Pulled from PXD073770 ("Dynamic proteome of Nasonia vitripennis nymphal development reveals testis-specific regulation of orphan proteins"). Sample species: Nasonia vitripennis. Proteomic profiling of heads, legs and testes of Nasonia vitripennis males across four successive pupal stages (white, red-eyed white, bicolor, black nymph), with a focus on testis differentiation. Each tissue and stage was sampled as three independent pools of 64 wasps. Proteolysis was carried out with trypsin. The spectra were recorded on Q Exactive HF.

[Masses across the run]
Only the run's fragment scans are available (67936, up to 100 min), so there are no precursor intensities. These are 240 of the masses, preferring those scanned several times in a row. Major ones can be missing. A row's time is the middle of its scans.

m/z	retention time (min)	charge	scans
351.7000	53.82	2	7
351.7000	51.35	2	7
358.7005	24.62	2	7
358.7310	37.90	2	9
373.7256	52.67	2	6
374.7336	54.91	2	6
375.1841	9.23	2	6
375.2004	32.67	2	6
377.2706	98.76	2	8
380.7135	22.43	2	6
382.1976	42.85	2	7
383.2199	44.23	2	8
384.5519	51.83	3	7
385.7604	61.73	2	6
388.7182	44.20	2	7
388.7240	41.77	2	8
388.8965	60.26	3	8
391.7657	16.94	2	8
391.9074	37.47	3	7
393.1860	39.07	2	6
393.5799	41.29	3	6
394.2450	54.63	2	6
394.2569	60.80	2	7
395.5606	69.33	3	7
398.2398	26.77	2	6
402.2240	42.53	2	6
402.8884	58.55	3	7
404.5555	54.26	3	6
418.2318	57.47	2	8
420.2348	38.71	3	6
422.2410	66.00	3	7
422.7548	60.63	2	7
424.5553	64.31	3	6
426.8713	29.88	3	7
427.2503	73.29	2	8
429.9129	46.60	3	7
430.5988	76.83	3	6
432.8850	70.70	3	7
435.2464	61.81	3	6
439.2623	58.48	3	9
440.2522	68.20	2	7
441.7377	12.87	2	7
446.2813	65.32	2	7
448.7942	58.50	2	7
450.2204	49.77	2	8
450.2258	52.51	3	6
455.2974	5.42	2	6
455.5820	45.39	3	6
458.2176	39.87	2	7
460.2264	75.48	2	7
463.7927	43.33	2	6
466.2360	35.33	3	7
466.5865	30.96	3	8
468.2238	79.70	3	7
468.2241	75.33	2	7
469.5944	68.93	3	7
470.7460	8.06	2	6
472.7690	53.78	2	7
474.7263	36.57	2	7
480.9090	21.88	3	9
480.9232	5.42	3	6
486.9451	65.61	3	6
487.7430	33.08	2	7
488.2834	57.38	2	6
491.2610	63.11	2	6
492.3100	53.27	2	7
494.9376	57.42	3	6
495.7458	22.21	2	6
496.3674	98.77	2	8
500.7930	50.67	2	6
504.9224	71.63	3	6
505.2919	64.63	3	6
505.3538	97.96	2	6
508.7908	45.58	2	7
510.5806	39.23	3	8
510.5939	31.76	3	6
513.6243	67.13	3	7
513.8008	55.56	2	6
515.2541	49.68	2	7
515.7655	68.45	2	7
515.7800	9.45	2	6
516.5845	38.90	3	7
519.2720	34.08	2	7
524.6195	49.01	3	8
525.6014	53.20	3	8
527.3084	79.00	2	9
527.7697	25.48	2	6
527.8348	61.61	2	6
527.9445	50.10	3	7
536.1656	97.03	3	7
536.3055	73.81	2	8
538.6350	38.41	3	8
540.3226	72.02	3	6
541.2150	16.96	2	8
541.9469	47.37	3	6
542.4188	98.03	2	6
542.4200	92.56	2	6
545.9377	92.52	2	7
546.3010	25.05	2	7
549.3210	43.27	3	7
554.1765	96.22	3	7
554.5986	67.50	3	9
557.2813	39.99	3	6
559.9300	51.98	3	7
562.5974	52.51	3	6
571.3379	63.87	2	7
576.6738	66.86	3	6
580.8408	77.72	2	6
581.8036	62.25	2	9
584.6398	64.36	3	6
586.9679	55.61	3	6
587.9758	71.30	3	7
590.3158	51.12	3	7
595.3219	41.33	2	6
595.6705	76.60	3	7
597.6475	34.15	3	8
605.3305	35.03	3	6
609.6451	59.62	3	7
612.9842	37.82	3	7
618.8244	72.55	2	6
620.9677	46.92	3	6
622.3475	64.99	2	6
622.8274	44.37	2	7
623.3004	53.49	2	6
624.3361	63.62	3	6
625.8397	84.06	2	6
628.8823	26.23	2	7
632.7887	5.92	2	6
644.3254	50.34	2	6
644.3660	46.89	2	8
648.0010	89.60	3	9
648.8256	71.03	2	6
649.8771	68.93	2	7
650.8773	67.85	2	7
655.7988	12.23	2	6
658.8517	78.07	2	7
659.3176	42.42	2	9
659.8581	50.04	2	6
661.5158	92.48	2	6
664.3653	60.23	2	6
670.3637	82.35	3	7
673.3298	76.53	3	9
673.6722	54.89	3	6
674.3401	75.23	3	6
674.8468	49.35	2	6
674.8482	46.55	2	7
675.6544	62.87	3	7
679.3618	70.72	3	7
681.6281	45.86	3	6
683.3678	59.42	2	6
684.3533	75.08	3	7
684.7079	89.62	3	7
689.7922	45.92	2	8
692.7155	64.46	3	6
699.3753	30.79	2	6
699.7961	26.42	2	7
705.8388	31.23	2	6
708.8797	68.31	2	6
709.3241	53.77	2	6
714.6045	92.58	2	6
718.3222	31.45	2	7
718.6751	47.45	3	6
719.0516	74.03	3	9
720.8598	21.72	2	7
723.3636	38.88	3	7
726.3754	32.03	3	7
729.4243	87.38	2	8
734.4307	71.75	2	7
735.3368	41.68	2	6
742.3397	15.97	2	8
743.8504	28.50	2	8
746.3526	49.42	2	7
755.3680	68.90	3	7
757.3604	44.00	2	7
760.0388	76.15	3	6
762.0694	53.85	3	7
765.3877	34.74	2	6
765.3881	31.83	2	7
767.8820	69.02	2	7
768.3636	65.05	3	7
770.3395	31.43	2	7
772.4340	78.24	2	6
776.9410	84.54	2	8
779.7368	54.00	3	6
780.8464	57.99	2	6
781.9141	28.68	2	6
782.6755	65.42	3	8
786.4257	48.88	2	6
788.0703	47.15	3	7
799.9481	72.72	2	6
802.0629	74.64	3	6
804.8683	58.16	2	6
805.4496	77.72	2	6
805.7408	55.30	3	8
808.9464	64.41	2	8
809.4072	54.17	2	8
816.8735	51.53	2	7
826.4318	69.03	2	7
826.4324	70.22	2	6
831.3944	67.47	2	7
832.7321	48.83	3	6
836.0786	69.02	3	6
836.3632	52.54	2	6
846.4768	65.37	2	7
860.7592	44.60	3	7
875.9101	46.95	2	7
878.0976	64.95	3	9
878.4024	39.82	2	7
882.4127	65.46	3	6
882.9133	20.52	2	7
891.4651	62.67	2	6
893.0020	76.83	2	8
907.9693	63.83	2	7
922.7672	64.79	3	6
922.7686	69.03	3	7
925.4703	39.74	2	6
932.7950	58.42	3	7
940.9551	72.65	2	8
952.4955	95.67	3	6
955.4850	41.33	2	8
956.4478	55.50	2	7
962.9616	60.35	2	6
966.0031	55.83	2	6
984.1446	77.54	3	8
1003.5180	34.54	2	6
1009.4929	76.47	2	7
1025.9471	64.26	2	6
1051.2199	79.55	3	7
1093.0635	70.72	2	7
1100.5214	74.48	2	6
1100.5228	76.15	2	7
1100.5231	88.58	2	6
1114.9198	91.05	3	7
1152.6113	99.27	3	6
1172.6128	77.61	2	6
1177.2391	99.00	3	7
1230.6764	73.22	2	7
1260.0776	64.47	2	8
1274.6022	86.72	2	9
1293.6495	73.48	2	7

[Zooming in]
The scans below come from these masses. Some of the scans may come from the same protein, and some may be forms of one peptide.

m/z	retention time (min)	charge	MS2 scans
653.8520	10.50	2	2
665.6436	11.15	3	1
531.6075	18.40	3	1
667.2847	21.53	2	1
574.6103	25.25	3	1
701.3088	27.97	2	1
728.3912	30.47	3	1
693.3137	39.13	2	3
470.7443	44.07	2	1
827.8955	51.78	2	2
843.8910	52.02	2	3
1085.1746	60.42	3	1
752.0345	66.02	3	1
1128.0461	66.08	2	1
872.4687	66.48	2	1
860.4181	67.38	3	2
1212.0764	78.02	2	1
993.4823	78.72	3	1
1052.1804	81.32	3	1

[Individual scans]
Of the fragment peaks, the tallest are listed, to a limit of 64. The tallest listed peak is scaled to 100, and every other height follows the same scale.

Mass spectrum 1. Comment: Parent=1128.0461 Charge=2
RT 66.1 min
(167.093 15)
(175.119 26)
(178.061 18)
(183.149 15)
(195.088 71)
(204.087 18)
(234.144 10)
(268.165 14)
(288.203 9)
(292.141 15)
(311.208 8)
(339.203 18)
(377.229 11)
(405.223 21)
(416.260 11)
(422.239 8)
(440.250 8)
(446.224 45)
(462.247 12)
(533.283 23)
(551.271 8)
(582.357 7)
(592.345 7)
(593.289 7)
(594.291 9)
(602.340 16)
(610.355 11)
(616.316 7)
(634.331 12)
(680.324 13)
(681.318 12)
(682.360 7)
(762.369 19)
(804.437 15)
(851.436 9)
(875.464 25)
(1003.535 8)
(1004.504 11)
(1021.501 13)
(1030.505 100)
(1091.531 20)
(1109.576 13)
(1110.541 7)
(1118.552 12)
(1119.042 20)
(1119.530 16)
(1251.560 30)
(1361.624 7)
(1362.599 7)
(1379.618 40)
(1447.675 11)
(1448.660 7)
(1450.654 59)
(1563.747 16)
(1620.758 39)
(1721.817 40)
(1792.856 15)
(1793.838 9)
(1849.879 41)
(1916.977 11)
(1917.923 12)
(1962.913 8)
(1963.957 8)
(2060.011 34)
Call: GHPLGATGLAQC[+57.0215]SELC[+57.0215]WQLR isolated at M+1, 99%
Protein: Sterol carrier protein 2 (A0A7M7G887)
Peak identities: y(18)^2 = 1030.505, b(2) = 195.088, y(11) = 1450.654, y(16) = 1849.879, b(14) = 1379.618, y(14) = 1721.817, y(13) = 1620.758, y(18) = 2060.011, y(9) = 1251.560, y(1) = 175.119, b(10) = 875.464, b(6) = 533.283, b(4) = 405.223, precursor-17^2 = 1119.042, y(8) = 1091.531, y(5) = 762.369, PLGA internal = 339.203, y(12) = 1563.747, y(4) = 602.340, b(3) = 292.141, y(15) = 1792.856, b(9) = 804.437, a(2) = 167.093, PLG internal = 268.165, y(18)-18^2 = 1021.501, precursor-18^2 = 1118.552, b(7) = 634.331, b(5) = 462.247, b(14)-18^2 = 681.318, y(7) = 1004.504, y(3) = 416.260, a(4) = 377.229, y(2) = 288.203, PLGAT internal = 440.250, b(11) = 1003.535, b(14)-17 = 1362.599, b(7)-18 = 616.316, b(14)-18 = 1361.624

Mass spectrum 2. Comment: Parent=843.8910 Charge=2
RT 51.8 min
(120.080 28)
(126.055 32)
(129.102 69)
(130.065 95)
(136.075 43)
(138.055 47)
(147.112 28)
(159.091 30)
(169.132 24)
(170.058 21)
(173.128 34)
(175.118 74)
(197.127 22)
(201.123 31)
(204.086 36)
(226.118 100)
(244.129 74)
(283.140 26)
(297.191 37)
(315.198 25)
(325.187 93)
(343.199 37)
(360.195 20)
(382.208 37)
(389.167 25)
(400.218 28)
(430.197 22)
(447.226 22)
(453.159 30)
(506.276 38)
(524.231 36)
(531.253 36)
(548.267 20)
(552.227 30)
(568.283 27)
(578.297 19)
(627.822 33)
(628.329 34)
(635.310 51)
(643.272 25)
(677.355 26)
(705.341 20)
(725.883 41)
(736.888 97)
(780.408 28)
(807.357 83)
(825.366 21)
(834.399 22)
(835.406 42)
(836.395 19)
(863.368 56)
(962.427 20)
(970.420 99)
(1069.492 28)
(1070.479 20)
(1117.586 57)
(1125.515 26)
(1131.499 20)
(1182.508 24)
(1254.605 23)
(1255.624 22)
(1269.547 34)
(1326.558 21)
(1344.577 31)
Call: AATVGW[+31.9898]VYGDSTSGQR, 90%
Protein: Sterol carrier protein 2 (A0A7M7G887)
Peak identities: b(3)-18 = 226.118, y(9) = 970.420, b(4)-18 = 325.187, y(8) = 807.357, y(1) = 175.118, b(3) = 244.129, y(6) = 635.310, imm Y = 136.075, b(5)-18 = 382.208, b(4) = 343.199, y(5)-17 = 531.253, y(11)-18 = 1269.547, y(12) = 1344.577, imm W = 159.091, b(5) = 400.218, y(10) = 1069.492, y(4) = 447.226, y(12)-18 = 1326.558, y(3) = 360.195

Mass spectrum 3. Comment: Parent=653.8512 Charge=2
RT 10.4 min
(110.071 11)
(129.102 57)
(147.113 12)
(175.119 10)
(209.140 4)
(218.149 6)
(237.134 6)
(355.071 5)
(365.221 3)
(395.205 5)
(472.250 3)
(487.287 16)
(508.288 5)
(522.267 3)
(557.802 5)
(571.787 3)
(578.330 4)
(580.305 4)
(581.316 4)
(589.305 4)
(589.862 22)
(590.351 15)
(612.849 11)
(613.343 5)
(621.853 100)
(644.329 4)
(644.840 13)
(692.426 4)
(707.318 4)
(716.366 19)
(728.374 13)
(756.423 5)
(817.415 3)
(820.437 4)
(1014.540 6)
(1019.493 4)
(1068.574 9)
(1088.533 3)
Call: KYGTKPEHFAK isolated at M+1, 99%
Protein: Sterol carrier protein 2 (A0A7M7G887)
Peak identities: y(1)-18 = 129.102, precursor-17^2 = 644.840, y(6) = 728.374, y(1) = 147.113, imm H = 110.071, y(2) = 218.149, y(9) = 1014.540, y(10)^2 = 589.305, b(10)^2 = 580.305, b(5) = 578.330, b(9) = 1088.533, b(10)-17^2 = 571.787, y(3) = 365.221

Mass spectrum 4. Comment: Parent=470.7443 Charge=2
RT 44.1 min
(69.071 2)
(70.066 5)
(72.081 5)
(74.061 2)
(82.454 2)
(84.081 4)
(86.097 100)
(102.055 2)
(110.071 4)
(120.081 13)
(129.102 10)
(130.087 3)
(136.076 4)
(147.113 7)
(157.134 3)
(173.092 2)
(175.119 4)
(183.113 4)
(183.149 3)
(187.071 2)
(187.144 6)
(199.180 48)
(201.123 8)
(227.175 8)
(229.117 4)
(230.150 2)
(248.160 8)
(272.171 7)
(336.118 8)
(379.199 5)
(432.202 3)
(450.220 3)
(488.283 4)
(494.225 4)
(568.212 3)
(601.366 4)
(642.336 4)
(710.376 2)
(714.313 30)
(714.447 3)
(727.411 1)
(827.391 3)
Call: LIGYDMTK, 99%
Protein: Sterol carrier protein 2 (A0A7M7G887)
Peak identities: imm L/I = 86.097, a(2) = 199.180, y(6) = 714.313, y(1)-18 = 129.102, GYD internal = 336.118, b(2) = 227.175, y(2) = 248.160, y(1) = 147.113, y(3) = 379.199, imm Y = 136.076, y(4) = 494.225, imm K-17 = 84.081, y(7) = 827.391, y(1)-17 = 130.087, y(2)-18 = 230.150, imm T = 74.061

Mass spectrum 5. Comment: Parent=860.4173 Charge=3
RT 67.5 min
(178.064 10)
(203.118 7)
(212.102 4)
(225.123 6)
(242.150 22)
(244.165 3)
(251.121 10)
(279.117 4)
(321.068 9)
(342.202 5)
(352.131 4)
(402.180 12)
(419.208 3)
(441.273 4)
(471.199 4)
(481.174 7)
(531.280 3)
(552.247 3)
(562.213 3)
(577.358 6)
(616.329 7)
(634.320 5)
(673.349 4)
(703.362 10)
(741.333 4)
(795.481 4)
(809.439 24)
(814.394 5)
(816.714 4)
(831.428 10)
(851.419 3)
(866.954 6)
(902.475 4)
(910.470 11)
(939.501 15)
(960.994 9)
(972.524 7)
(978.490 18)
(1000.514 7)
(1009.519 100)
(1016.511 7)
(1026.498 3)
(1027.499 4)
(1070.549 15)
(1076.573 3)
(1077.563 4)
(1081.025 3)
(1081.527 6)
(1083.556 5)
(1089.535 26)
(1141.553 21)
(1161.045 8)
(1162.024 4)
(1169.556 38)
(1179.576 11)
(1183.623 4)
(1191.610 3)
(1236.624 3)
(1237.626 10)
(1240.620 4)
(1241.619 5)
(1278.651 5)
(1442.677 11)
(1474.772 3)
Call: LQC[+57.0215]C[+57.0215]PTSDGSAAVILANEDFVRR, 90%
Protein: Sterol carrier protein 2 (A0A7M7G887)
Peak identities: y(19)^2 = 1009.519, y(21)^2 = 1169.556, y(20)^2 = 1089.535, y(15)^2 = 809.439, b(2) = 242.150, b(3) = 402.180, y(17)^2 = 910.470, C[+57.0215]C[+57.0215] internal = 321.068, y(18)^2 = 960.994, y(21)-17^2 = 1161.045, y(19)-18^2 = 1000.514, y(16)^2 = 866.954, b(2)-17 = 225.123, y(4) = 577.358, y(20)-17^2 M+1 = 1081.527, y(20)-17^2 = 1081.025, b(4) = 562.213

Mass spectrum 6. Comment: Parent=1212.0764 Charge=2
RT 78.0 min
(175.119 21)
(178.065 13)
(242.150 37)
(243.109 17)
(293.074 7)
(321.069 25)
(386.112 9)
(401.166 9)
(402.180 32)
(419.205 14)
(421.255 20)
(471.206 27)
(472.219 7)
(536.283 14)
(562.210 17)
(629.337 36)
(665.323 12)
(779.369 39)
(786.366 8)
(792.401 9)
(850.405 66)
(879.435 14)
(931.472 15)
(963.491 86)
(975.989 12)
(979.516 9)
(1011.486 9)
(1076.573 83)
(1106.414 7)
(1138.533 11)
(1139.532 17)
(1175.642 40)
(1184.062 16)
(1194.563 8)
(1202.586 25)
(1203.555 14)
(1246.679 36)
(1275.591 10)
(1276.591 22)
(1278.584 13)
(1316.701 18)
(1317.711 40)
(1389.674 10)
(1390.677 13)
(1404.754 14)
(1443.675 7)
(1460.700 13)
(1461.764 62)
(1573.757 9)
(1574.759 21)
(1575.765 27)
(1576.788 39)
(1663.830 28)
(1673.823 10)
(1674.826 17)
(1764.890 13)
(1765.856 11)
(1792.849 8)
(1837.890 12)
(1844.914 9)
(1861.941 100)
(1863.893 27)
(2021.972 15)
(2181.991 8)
Relative to scan 5, the neutral mass is about 156.09 Da lighter. Recurring here: scan 5's b(2), b(3) and b(4). Shifted by that mass, divided by the ion's charge: scan 5's y(4) to 421.255 (y(3) here), y(19)^2 to 931.472 (y(18)^2 here), y(20)^2 to 1011.486 (y(19)^2 here).
Call: LQC[+57.0215]C[+57.0215]PTSDGSAAVILANEDFVR, 99%
Protein: Sterol carrier protein 2 (A0A7M7G887)
Peak identities: y(18) = 1861.941, y(8) = 963.491, y(9) = 1076.573, y(7) = 850.405, y(14) = 1461.764, y(12) = 1317.711, y(10) = 1175.642, y(15) = 1576.788, y(6) = 779.369, b(2) = 242.150, y(11) = 1246.679, b(3) = 402.180, y(16) = 1663.830, C[+57.0215]C[+57.0215] internal = 321.069, y(1) = 175.119, y(3) = 421.255, b(4) = 562.210, y(19) = 2021.972, y(18)^2 = 931.472, y(4) = 536.283, y(13) = 1404.754, precursor-17^2 = 1203.555, y(17) = 1764.890, y(5) = 665.323, b(15) = 1573.757, y(18)-17 = 1844.914, PTSD internal = 401.166, y(19)^2 = 1011.486, y(20) = 2181.991, C[+57.0215]C[+57.0215]-28 internal = 293.074, b(10) = 1106.414

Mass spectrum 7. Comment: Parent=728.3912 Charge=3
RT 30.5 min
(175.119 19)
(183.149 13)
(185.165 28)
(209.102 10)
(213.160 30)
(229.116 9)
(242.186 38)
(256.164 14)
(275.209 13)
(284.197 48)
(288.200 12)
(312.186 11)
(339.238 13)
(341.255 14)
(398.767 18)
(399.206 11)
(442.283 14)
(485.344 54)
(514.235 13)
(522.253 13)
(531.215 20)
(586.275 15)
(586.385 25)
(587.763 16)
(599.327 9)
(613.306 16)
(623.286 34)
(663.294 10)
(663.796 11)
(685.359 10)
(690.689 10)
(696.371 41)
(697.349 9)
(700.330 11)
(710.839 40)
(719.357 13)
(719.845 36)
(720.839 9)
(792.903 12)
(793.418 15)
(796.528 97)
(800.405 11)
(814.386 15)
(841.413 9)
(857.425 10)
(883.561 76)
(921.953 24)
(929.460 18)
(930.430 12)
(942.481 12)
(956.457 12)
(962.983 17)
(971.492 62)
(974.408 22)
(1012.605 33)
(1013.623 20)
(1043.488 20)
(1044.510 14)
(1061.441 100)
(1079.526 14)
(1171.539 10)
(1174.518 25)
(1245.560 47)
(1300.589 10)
Call: IKVEESNENQESPITPIKK, 99%
Protein: PWWP domain-containing protein (A0A7M7R188)
Peak identities: y(7) = 796.528, y(8) = 883.561, y(17)^2 = 971.492, y(4) = 485.344, b(2) = 242.186, y(9) = 1012.605, y(5) = 586.385, y(16)^2 = 921.953, b(9) = 1043.488, y(7)^2 = 398.767, b(8) = 929.460, y(17)-17^2 = 962.983, b(10)^2 = 586.275, y(8)^2 = 442.283, b(3) = 341.255, b(9)^2 = 522.253, y(2) = 275.209, PIK internal = 339.238, y(14)^2 = 792.903, b(7) = 800.405, y(18)^3 = 690.689, y(15)^2 = 857.425, b(11) = 1300.589, b(10) = 1171.539, b(15)-17^2 = 841.413, VE internal = 229.116

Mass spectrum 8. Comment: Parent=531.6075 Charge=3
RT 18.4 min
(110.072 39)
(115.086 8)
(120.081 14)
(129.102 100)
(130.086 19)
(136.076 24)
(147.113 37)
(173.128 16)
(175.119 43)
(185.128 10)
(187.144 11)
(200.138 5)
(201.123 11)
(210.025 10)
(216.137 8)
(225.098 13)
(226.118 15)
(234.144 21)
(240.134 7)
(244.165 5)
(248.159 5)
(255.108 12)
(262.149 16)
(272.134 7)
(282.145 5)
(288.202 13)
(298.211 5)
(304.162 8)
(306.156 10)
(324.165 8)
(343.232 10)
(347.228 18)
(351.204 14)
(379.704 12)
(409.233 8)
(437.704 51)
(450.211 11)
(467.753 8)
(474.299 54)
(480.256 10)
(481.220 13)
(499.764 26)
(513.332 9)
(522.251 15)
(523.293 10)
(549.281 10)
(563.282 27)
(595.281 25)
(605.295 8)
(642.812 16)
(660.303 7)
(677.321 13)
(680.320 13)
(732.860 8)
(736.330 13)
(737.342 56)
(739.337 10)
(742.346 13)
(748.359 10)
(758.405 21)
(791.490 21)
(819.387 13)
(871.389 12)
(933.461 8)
Call: KPQKEYAANPDGFK, 99%
Protein: Sterol carrier protein 2 (A0A7M7G887)
Peak identities: y(1)-18 = 129.102, y(1) = 147.113, y(5) = 563.282, imm Y = 136.076, y(1)-17 = 130.086, y(3) = 351.204, imm F = 120.081, y(8) = 819.387, y(6) = 677.321, y(7) = 748.359, y(13)^2 = 732.860, y(6)-17 = 660.303, y(5)^2 = 282.145
Another precursor seems to contribute: VSHGMVGMSR, charge 2, m/z 530.76; its peaks: y(1) = 175.119, y(2) = 262.149, b(3) = 324.165, y(4) = 450.211, y(5) = 549.281, y(6) = 680.320, y(7) = 737.342

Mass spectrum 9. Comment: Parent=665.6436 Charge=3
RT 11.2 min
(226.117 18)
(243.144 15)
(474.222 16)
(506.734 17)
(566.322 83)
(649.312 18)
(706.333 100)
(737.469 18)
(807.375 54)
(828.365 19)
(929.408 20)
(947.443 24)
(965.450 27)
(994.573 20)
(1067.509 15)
Call: KNPETEETTGTTGSGTQEK, 90%
Protein: Agrin (A0A7M7PZS4)
Peak identities: y(7) = 706.333, y(8) = 807.375, y(10) = 965.450, y(10)-18 = 947.443, b(8) = 929.408, b(7) = 828.365, y(6) = 649.312, b(2)-17 = 226.117, b(9)-18^2 = 506.734, y(10)-18^2 = 474.222, b(2) = 243.144

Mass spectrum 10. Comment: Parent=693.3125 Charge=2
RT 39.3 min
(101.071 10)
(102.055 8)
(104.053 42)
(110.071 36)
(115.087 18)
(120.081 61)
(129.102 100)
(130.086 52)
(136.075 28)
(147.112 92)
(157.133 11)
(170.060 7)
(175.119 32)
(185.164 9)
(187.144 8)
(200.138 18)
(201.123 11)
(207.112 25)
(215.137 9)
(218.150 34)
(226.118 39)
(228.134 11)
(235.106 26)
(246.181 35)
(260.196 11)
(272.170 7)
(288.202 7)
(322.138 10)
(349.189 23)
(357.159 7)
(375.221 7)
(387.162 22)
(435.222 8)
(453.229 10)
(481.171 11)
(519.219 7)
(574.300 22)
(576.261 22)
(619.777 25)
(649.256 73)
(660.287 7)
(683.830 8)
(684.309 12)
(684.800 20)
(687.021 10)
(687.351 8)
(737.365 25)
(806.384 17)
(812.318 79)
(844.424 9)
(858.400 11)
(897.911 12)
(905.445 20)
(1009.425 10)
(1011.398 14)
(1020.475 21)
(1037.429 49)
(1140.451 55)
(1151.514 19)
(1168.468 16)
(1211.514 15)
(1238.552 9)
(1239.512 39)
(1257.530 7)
Call: RDDFDYPQMAK, 95%
Protein: Sterol carrier protein 2 (A0A7M7G887)
Peak identities: y(1)-18 = 129.102, y(1) = 147.112, b(6) = 812.318, b(5) = 649.256, imm F = 120.081, y(1)-17 = 130.086, b(8) = 1037.429, imm M = 104.053, b(10) = 1239.512, PQ internal = 226.118, y(2) = 218.150, imm Y = 136.075, y(6) = 737.365, y(3) = 349.189, y(5) = 574.300, b(3) = 387.162, precursor-17^2 = 684.800, y(2)-18 = 200.138, b(9) = 1168.468, a(10) = 1211.514, precursor-18^2 = 684.309, y(2)-17 = 201.123, imm Q = 101.071, b(8)^2 = 519.219, PQM internal = 357.159
Another precursor seems to contribute: FSMDVC[+57.0215]RDEVK, charge 2, m/z 693.31; its peaks: b(2) = 235.106, y(2) = 246.181, y(3) = 375.221, b(4) = 481.171, y(6) = 806.384, y(7) = 905.445, b(8) = 1011.398, y(8) = 1020.475, y(9) = 1151.514, y(10) = 1238.552

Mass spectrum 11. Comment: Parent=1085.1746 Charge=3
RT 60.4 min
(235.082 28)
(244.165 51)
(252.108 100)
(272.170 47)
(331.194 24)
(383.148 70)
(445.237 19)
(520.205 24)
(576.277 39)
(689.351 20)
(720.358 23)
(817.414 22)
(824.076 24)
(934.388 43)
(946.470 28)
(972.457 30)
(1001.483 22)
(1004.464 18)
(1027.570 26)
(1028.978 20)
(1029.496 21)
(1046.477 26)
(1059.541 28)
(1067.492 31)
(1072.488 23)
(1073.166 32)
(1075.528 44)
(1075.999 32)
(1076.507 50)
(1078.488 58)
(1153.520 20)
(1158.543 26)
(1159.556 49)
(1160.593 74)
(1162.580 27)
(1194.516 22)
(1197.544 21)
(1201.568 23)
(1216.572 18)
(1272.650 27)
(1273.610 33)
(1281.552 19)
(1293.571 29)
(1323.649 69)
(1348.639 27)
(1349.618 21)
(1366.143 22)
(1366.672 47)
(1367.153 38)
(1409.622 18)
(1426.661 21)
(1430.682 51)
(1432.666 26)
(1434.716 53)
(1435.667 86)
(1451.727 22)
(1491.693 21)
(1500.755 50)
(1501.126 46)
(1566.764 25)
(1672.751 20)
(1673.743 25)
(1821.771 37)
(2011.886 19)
Call: NHMHSVNNPYSQFQ[+0.9840]DKYTLEQIMNSPK isolated at M+2, 50%; else NHMHSVNNPYSQ[+0.9840]FQDKYTLEQIMNSPK isolated at M+2, 35%
Protein: Sterol carrier protein 2 (A0A7M7G887)
Peak identities under the best match: b(2) = 252.108, y(10) = 1160.593, b(3) = 383.148, y(11) = 1323.649, precursor-18^3 = 1078.488, y(12)-17 = 1434.716, y(2) = 244.165, y(19)^2 = 1159.556, y(23)^2 = 1366.672, b(8) = 934.388, y(5) = 576.277, y(21)^2 = 1273.610, y(9) = 1059.541, y(8) = 946.470, b(2)-17 = 235.082, y(26)^3 = 1046.477, y(13) = 1566.764, b(4) = 520.205, y(3) = 331.194, b(10) = 1194.516, y(7) = 817.414, y(24)-17^2 = 1426.661, y(25)-18^2 = 1491.693, y(17)^2 = 1029.496, b(19)^2 = 1153.520, y(4) = 445.237, b(11) = 1281.552, y(20)^2 = 1216.572, b(12) = 1409.622

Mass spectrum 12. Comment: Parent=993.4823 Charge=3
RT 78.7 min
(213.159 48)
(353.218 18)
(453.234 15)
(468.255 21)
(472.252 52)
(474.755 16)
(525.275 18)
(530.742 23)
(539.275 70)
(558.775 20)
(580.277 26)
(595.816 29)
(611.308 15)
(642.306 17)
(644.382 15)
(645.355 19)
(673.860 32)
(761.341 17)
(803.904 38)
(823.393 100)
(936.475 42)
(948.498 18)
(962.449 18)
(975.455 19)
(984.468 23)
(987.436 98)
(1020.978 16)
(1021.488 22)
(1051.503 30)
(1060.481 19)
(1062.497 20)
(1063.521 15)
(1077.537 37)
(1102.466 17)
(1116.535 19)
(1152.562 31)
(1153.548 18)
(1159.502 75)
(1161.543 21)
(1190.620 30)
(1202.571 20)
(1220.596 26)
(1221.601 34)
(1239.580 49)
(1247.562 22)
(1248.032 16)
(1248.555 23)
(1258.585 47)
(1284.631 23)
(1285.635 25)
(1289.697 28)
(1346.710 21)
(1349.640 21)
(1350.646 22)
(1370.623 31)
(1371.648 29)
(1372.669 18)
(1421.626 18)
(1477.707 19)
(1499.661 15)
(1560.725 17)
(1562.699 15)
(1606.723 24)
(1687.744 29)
Call: HRLENQAVEIVGMEMSTDLPSTFSER isolated at M+2, 90%
Protein: Sterol carrier protein 2 (A0A7M7G887)
Peak identities: y(7) = 823.393, b(9)^2 = 539.275, y(11) = 1239.580, y(8) = 936.475, b(14)^2 = 803.904, b(9) = 1077.537, b(12)^2 = 673.860, y(10) = 1152.562, y(12) = 1370.623, y(9) = 1051.503, b(10) = 1190.620, b(10)^2 = 595.816, y(15) = 1687.744, b(11) = 1289.697, b(23)-18^2 = 1284.631, b(18)^2 M+1 = 1021.488, b(12) = 1346.710, b(11)^2 = 645.355, b(8) = 948.498, b(8)^2 = 474.755, b(18)^2 = 1020.978, y(13) = 1499.661

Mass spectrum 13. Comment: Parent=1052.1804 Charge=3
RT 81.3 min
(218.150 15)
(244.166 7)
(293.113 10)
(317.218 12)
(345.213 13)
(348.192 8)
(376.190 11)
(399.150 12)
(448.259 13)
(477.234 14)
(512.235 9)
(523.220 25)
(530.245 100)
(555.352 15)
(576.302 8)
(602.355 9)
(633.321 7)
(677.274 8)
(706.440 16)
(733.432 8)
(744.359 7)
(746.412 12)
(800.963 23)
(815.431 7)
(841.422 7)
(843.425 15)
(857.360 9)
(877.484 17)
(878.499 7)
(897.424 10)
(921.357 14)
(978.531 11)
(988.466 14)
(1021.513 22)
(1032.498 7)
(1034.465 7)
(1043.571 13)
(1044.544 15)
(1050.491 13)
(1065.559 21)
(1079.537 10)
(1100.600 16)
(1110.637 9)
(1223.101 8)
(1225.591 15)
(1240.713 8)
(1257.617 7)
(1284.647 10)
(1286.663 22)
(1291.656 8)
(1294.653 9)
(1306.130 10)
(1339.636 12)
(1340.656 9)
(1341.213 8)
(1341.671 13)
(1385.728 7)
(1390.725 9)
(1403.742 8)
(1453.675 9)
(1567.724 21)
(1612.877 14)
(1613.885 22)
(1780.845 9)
Call: ALYEVGLSGC[+57.0215]PIINVNNNC[+57.0215]STGSTALMVAK isolated at M+1, 65%; else ALYEVGLSGC[+57.0215]PIIN[+0.9840]VNNNC[+57.0215]STGSTALMVAK, 30%
The extra dalton could be deamidation or an isotope peak.
Protein: Sterol carrier protein 2 (A0A7M7G887)
Peak identities under the best match: y(15) = 1567.724, y(11) = 1065.559, y(9) = 877.484, y(2) = 218.150, y(12) = 1225.591, b(4) = 477.234, b(10) = 1050.491, y(4) = 448.259, y(3) = 317.218, y(13) = 1339.636, b(7) = 746.412, y(10) = 978.531, y(17) = 1780.845, y(14) = 1453.675, y(7) = 733.432, b(3) = 348.192, b(5) = 576.302, b(6) = 633.321, b(8)-18 = 815.431

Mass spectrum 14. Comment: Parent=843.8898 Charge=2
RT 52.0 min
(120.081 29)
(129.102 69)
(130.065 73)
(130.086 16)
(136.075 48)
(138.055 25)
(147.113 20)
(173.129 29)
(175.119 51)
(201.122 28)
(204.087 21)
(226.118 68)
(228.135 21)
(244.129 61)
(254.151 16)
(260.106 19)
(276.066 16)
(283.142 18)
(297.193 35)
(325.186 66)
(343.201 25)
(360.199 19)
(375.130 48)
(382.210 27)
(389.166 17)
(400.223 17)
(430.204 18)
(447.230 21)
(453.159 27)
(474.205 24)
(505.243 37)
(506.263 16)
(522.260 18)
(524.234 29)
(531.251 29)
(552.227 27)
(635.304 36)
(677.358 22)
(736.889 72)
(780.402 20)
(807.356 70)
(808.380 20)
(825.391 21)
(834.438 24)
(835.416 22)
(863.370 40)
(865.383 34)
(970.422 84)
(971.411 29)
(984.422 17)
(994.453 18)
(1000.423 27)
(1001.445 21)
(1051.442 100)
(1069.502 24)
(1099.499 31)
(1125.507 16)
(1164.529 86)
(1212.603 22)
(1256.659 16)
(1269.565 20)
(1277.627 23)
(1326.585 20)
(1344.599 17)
The same precursor as scan 2 and at about the same time. Shared peaks include that scan's y(1), y(3), y(4), y(6), y(8), y(9), y(10) and y(12).
Call: AATVGW[+31.9898]VYGDSTSGQR, 90%
Protein: Sterol carrier protein 2 (A0A7M7G887)
Peak identities: y(9) = 970.422, y(8) = 807.356, b(3)-18 = 226.118, b(4)-18 = 325.186, b(3) = 244.129, y(1) = 175.119, imm Y = 136.075, y(6) = 635.304, y(5)-17 = 531.251, b(5)-18 = 382.210, b(4) = 343.201, y(10) = 1069.502, y(4) = 447.230, y(12)-18 = 1326.585, y(15)^2 = 808.380, y(11)-18 = 1269.565, y(3) = 360.199, y(4)-17 = 430.204, y(12) = 1344.599, b(5) = 400.223

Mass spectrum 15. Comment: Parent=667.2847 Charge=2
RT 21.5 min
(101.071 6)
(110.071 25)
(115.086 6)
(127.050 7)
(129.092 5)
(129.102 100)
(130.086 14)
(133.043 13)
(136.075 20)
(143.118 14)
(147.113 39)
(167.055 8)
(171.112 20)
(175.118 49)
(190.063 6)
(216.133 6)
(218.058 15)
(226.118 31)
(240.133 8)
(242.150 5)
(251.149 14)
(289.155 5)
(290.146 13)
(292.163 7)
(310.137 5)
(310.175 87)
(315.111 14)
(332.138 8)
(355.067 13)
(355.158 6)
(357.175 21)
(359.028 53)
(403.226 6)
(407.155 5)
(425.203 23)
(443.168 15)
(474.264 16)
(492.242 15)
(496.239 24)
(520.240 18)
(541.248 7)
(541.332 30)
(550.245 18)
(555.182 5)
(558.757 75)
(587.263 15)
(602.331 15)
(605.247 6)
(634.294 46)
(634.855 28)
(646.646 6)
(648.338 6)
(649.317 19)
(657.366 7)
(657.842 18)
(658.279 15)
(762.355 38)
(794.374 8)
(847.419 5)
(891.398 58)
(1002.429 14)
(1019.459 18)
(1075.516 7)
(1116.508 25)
Call: C[+57.0215]GPQEQC[+57.0215]AIDR, 99%
Protein: Agrin (A0A7M7PZS4)
Peak identities: y(9)^2 = 558.757, y(7) = 891.398, y(1) = 175.118, y(5) = 634.294, y(6) = 762.355, y(9) = 1116.508, y(8) = 1019.459, y(9)-17^2 = 550.245, y(4) = 474.264, b(2) = 218.058, y(10)^2 = 587.263, precursor-18^2 = 658.279, b(4) = 443.168, b(3) = 315.111, y(8)-17 = 1002.429, a(1) = 133.043, y(2) = 290.146, PQE internal = 355.158, imm Q = 101.071, a(2) = 190.063, y(3) = 403.226, b(5)-17 = 555.182

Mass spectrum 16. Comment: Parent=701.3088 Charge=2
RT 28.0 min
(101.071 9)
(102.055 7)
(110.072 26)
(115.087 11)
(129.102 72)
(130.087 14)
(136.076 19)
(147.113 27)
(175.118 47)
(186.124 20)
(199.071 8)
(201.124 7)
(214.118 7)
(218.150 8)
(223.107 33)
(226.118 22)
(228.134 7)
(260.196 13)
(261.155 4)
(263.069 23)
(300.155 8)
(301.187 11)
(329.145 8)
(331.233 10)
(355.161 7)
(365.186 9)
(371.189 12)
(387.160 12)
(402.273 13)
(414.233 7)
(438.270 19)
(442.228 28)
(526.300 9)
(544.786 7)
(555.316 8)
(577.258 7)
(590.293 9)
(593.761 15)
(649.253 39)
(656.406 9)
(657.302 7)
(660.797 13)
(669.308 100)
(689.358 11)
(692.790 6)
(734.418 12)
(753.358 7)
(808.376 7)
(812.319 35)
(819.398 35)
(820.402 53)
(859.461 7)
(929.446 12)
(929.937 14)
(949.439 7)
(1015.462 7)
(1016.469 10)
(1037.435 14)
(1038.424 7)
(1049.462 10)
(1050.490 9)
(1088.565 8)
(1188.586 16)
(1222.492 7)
Compared with scan 10, this peptide measures about 15.99 Da heavier. Shared peaks include scan 10's b(3), b(5), b(6), b(8), y(1) and y(2). Moved by the same mass: scan 10's y(3) to 365.186, y(5) to 590.293, y(6) to 753.358.
Call: RDDFDYPQM[+15.9949]AK, 99%
Protein: Sterol carrier protein 2 (A0A7M7G887)
Peak identities: precursor-64^2 = 669.308, y(1)-18 = 129.102, b(5) = 649.253, b(6) = 812.319, y(1) = 147.113, imm Y = 136.076, y(1)-17 = 130.087, b(8) = 1037.435, b(3) = 387.160, y(6)-64 = 689.358, y(3)-64 = 301.187, imm Q = 101.071, y(5) = 590.293, y(3) = 365.186, y(5)-64 = 526.300, y(2) = 218.150, y(8) = 1015.462, y(6) = 753.358, y(2)-17 = 201.124, precursor-17^2 = 692.790
Another precursor seems to contribute: YHENLETQPQEPAQPPPK, charge 3, m/z 701.68; its peaks: y(4) = 438.270, b(5) = 657.302, y(7) = 734.418, y(10) = 1088.565

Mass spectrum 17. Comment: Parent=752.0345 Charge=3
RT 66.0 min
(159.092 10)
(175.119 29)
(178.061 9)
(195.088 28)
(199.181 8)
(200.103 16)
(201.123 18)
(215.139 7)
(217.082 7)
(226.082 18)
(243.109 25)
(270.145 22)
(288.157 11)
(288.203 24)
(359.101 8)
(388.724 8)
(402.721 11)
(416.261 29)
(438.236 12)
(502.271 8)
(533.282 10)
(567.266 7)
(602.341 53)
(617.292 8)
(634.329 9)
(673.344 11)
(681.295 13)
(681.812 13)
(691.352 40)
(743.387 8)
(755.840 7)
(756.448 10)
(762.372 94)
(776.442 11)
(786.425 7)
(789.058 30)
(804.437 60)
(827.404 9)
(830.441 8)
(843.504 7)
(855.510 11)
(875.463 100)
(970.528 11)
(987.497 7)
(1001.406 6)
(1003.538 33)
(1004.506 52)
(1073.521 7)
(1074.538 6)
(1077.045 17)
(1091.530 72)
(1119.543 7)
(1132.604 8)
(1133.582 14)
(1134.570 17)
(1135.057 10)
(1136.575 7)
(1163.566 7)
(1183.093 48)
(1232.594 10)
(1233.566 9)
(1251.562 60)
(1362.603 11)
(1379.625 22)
Call: GHPLGATGLAQC[+57.0215]SELC[+57.0215]WQLR, 99%
Protein: Sterol carrier protein 2 (A0A7M7G887)
Peak identities: y(5) = 762.372, y(8) = 1091.530, b(9) = 804.437, y(9) = 1251.562, y(4) = 602.341, y(7) = 1004.506, b(8) = 691.352, b(11) = 1003.538, y(3) = 416.261, y(1) = 175.119, b(2) = 195.088, y(2) = 288.203, b(14) = 1379.625, AQ internal = 200.103, b(14)-17^2 = 681.812, b(10)^2 = 438.236, b(8)-18 = 673.344, b(9)^2 = 402.721, a(9) = 776.442, b(14)-17 = 1362.603, b(6) = 533.282, imm W = 159.092, b(13)-18 = 1232.594, b(7) = 634.329, b(13)-17 = 1233.566, b(11)^2 = 502.271, b(13)-17^2 = 617.292, b(12) = 1163.566, y(8)-18 = 1073.521, SE internal = 217.082, b(9)-18 = 786.425

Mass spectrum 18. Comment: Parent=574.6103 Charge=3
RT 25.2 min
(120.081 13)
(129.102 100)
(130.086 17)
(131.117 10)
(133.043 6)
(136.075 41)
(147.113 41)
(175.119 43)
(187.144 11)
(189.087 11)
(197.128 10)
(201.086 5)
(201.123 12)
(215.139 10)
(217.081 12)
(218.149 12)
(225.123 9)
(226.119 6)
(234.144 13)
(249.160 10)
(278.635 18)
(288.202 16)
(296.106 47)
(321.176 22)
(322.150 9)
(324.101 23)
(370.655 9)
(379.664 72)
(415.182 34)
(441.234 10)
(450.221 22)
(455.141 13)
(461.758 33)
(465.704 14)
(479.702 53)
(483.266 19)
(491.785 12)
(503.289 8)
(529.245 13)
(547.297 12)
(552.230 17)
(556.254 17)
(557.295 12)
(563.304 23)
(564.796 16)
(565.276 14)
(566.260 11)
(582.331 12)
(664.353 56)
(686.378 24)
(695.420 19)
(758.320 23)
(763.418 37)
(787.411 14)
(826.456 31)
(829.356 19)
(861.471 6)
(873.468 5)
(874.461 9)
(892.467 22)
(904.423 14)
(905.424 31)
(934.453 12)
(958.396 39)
Call: RFHDSDAEVTIESSK isolated at M+1, 99%
Protein: PWWP domain-containing protein (A0A7M7R188)
Peak identities: y(1)-18 = 129.102, b(6)^2 = 379.664, y(6) = 664.353, b(8)^2 = 479.702, y(1) = 147.113, b(8) = 958.396, y(7) = 763.418, b(7)^2 = 415.182, y(5) = 563.304, b(6) = 758.320, y(4) = 450.221, y(3) = 321.176, y(8) = 892.467, b(7) = 829.356, b(4)^2 = 278.635, b(4) = 556.254, y(1)-17 = 130.086, y(2) = 234.144, imm F = 120.081, b(9)^2 = 529.245, ES internal = 217.081, VT internal = 201.123, TI-28 internal = 187.144, ES-28 internal = 189.087, TI internal = 215.139, TI-18 internal = 197.128, b(3) = 441.234, b(5)^2 = 322.150, y(8)-18 = 874.461, b(6)-18^2 = 370.655, AE internal = 201.086

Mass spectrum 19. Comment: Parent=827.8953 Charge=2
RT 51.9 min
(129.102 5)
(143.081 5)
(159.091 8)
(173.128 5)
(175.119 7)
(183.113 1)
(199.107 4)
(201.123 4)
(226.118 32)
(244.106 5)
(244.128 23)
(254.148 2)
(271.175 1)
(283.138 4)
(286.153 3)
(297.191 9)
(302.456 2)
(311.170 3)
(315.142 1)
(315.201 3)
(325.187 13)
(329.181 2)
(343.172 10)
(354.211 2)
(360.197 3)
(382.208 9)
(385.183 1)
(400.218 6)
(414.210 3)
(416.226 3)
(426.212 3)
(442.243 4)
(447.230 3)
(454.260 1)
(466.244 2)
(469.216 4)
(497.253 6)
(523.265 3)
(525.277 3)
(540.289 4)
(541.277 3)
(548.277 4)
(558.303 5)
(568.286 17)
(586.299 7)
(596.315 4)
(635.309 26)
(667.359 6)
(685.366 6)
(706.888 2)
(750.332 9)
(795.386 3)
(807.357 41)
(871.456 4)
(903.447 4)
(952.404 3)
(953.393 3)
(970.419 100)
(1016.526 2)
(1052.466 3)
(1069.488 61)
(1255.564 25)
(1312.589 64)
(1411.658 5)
Compared with scan 14, the neutral mass is about 31.99 Da lighter. The peaks in common include that scan's b(5), y(1), y(3), y(4), y(6), y(8), y(9) and y(10). Moved by the same mass: scan 14's y(12) to 1312.589.
Call: AATVGWVYGDSTSGQR, 99%
Protein: Sterol carrier protein 2 (A0A7M7G887)
Peak identities: y(9) = 970.419, y(12) = 1312.589, y(10) = 1069.488, y(8) = 807.357, b(3)-18 = 226.118, y(6) = 635.309, y(11) = 1255.564, b(3) = 244.128, b(6)-18 = 568.286, b(4)-18 = 325.187, y(3)-17 = 343.172, b(5)-18 = 382.208, y(7) = 750.332, imm W = 159.091, b(6) = 586.299, y(1) = 175.119, b(7)-18 = 667.359, b(7) = 685.366, b(5) = 400.218, TV-28 internal = 173.128, b(2) = 143.081, a(6) = 558.303, y(13) = 1411.658, GW internal = 244.106, VGWV internal = 442.243, y(5) = 548.277, TV internal = 201.123, y(4) = 447.230, y(3) = 360.197, y(9)-17 = 953.393, y(9)-18 = 952.404, y(2)-17 = 286.153, y(10)-17 = 1052.466, ATVG internal = 329.181, TV-18 internal = 183.113

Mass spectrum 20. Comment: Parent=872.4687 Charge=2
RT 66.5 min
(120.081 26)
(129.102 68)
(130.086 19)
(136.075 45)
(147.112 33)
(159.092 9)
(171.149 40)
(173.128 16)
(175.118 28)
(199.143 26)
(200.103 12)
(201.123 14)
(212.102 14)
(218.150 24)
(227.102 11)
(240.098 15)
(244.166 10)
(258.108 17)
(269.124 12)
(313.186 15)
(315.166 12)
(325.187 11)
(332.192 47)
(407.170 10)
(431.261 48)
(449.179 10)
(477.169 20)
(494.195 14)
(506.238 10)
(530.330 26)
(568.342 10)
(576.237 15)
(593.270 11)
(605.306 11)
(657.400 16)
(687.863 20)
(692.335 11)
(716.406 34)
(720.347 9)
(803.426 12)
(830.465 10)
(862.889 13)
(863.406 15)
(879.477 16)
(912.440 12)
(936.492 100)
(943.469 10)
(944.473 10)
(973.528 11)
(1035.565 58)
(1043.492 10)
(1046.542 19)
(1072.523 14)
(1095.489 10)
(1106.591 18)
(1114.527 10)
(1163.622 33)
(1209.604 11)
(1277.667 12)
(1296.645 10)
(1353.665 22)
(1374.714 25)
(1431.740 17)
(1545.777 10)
Call: VVNGPNGAVGYWVVNAK, 90%
Protein: Sterol carrier protein 2 (A0A7M7G887)
Peak identities: y(8) = 936.492, y(1)-18 = 129.102, y(9) = 1035.565, y(4) = 431.261, y(3) = 332.192, imm Y = 136.075, a(2) = 171.149, y(6) = 716.406, y(1) = 147.112, y(11) = 1163.622, b(2) = 199.143, y(5) = 530.330, y(13) = 1374.714, y(2) = 218.150, y(13)^2 = 687.863, y(1)-17 = 130.086, y(10) = 1106.591, y(14) = 1431.740, y(7) = 879.477, b(3) = 313.186, y(2)-17 = 201.123, PN internal = 212.102, NGP internal = 269.124, y(3)-17 = 315.166, y(12) = 1277.667, b(8)-17 = 692.335, GYW internal = 407.170, VGYW internal = 506.238, b(13)-17 = 1296.645, y(15) = 1545.777, imm W = 159.092

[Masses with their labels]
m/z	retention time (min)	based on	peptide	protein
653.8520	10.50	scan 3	KYGTKPEHFAK isolated at M+1	Sterol carrier protein 2 (A0A7M7G887)
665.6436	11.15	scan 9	KNPETEETTGTTGSGTQEK	Agrin (A0A7M7PZS4)
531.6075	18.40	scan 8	KPQKEYAANPDGFK	Sterol carrier protein 2 (A0A7M7G887)
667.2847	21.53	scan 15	C[+57.0215]GPQEQC[+57.0215]AIDR	Agrin (A0A7M7PZS4)
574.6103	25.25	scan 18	RFHDSDAEVTIESSK isolated at M+1	PWWP domain-containing protein (A0A7M7R188)
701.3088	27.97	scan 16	RDDFDYPQM[+15.9949]AK	Sterol carrier protein 2 (A0A7M7G887)
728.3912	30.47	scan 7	IKVEESNENQESPITPIKK	PWWP domain-containing protein (A0A7M7R188)
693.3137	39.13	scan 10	RDDFDYPQMAK	Sterol carrier protein 2 (A0A7M7G887)
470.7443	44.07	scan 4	LIGYDMTK	Sterol carrier protein 2 (A0A7M7G887)
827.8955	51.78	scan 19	AATVGWVYGDSTSGQR	Sterol carrier protein 2 (A0A7M7G887)
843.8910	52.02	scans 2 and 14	AATVGW[+31.9898]VYGDSTSGQR	Sterol carrier protein 2 (A0A7M7G887)
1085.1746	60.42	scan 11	NHMHSVNNPYSQFQ[+0.9840]DKYTLEQIMNSPK isolated at M+2 (uncertain)	Sterol carrier protein 2 (A0A7M7G887)
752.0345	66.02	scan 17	GHPLGATGLAQC[+57.0215]SELC[+57.0215]WQLR	Sterol carrier protein 2 (A0A7M7G887)
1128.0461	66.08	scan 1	GHPLGATGLAQC[+57.0215]SELC[+57.0215]WQLR isolated at M+1	Sterol carrier protein 2 (A0A7M7G887)
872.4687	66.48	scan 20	VVNGPNGAVGYWVVNAK	Sterol carrier protein 2 (A0A7M7G887)
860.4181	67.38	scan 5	LQC[+57.0215]C[+57.0215]PTSDGSAAVILANEDFVRR	Sterol carrier protein 2 (A0A7M7G887)
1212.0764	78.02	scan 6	LQC[+57.0215]C[+57.0215]PTSDGSAAVILANEDFVR	Sterol carrier protein 2 (A0A7M7G887)
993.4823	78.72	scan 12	HRLENQAVEIVGMEMSTDLPSTFSER isolated at M+2	Sterol carrier protein 2 (A0A7M7G887)
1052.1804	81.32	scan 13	ALYEVGLSGC[+57.0215]PIINVNNNC[+57.0215]STGSTALMVAK isolated at M+1 (uncertain)	Sterol carrier protein 2 (A0A7M7G887)

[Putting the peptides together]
- Scans 1, 2, 3, 4, 5, 6, 8, 10, 11, 12, 13, 14, 16, 17, 19 and 20: 12 peptides of Sterol carrier protein 2 (A0A7M7G887). These scans cover residues 23-33, 52-97, 165-175, 180-206, 214-262, 267-274, 346-365, 414-427 and 458-474 of its 548 residues.
- Scans 7 and 18: 2 peptides of PWWP domain-containing protein (A0A7M7R188). These scans cover residues 213-227 and 238-256 of its 560 residues.
- Scans 9 and 15: 2 peptides of Agrin (A0A7M7PZS4). These scans cover residues 384-402 and 766-776 of its 2382 residues.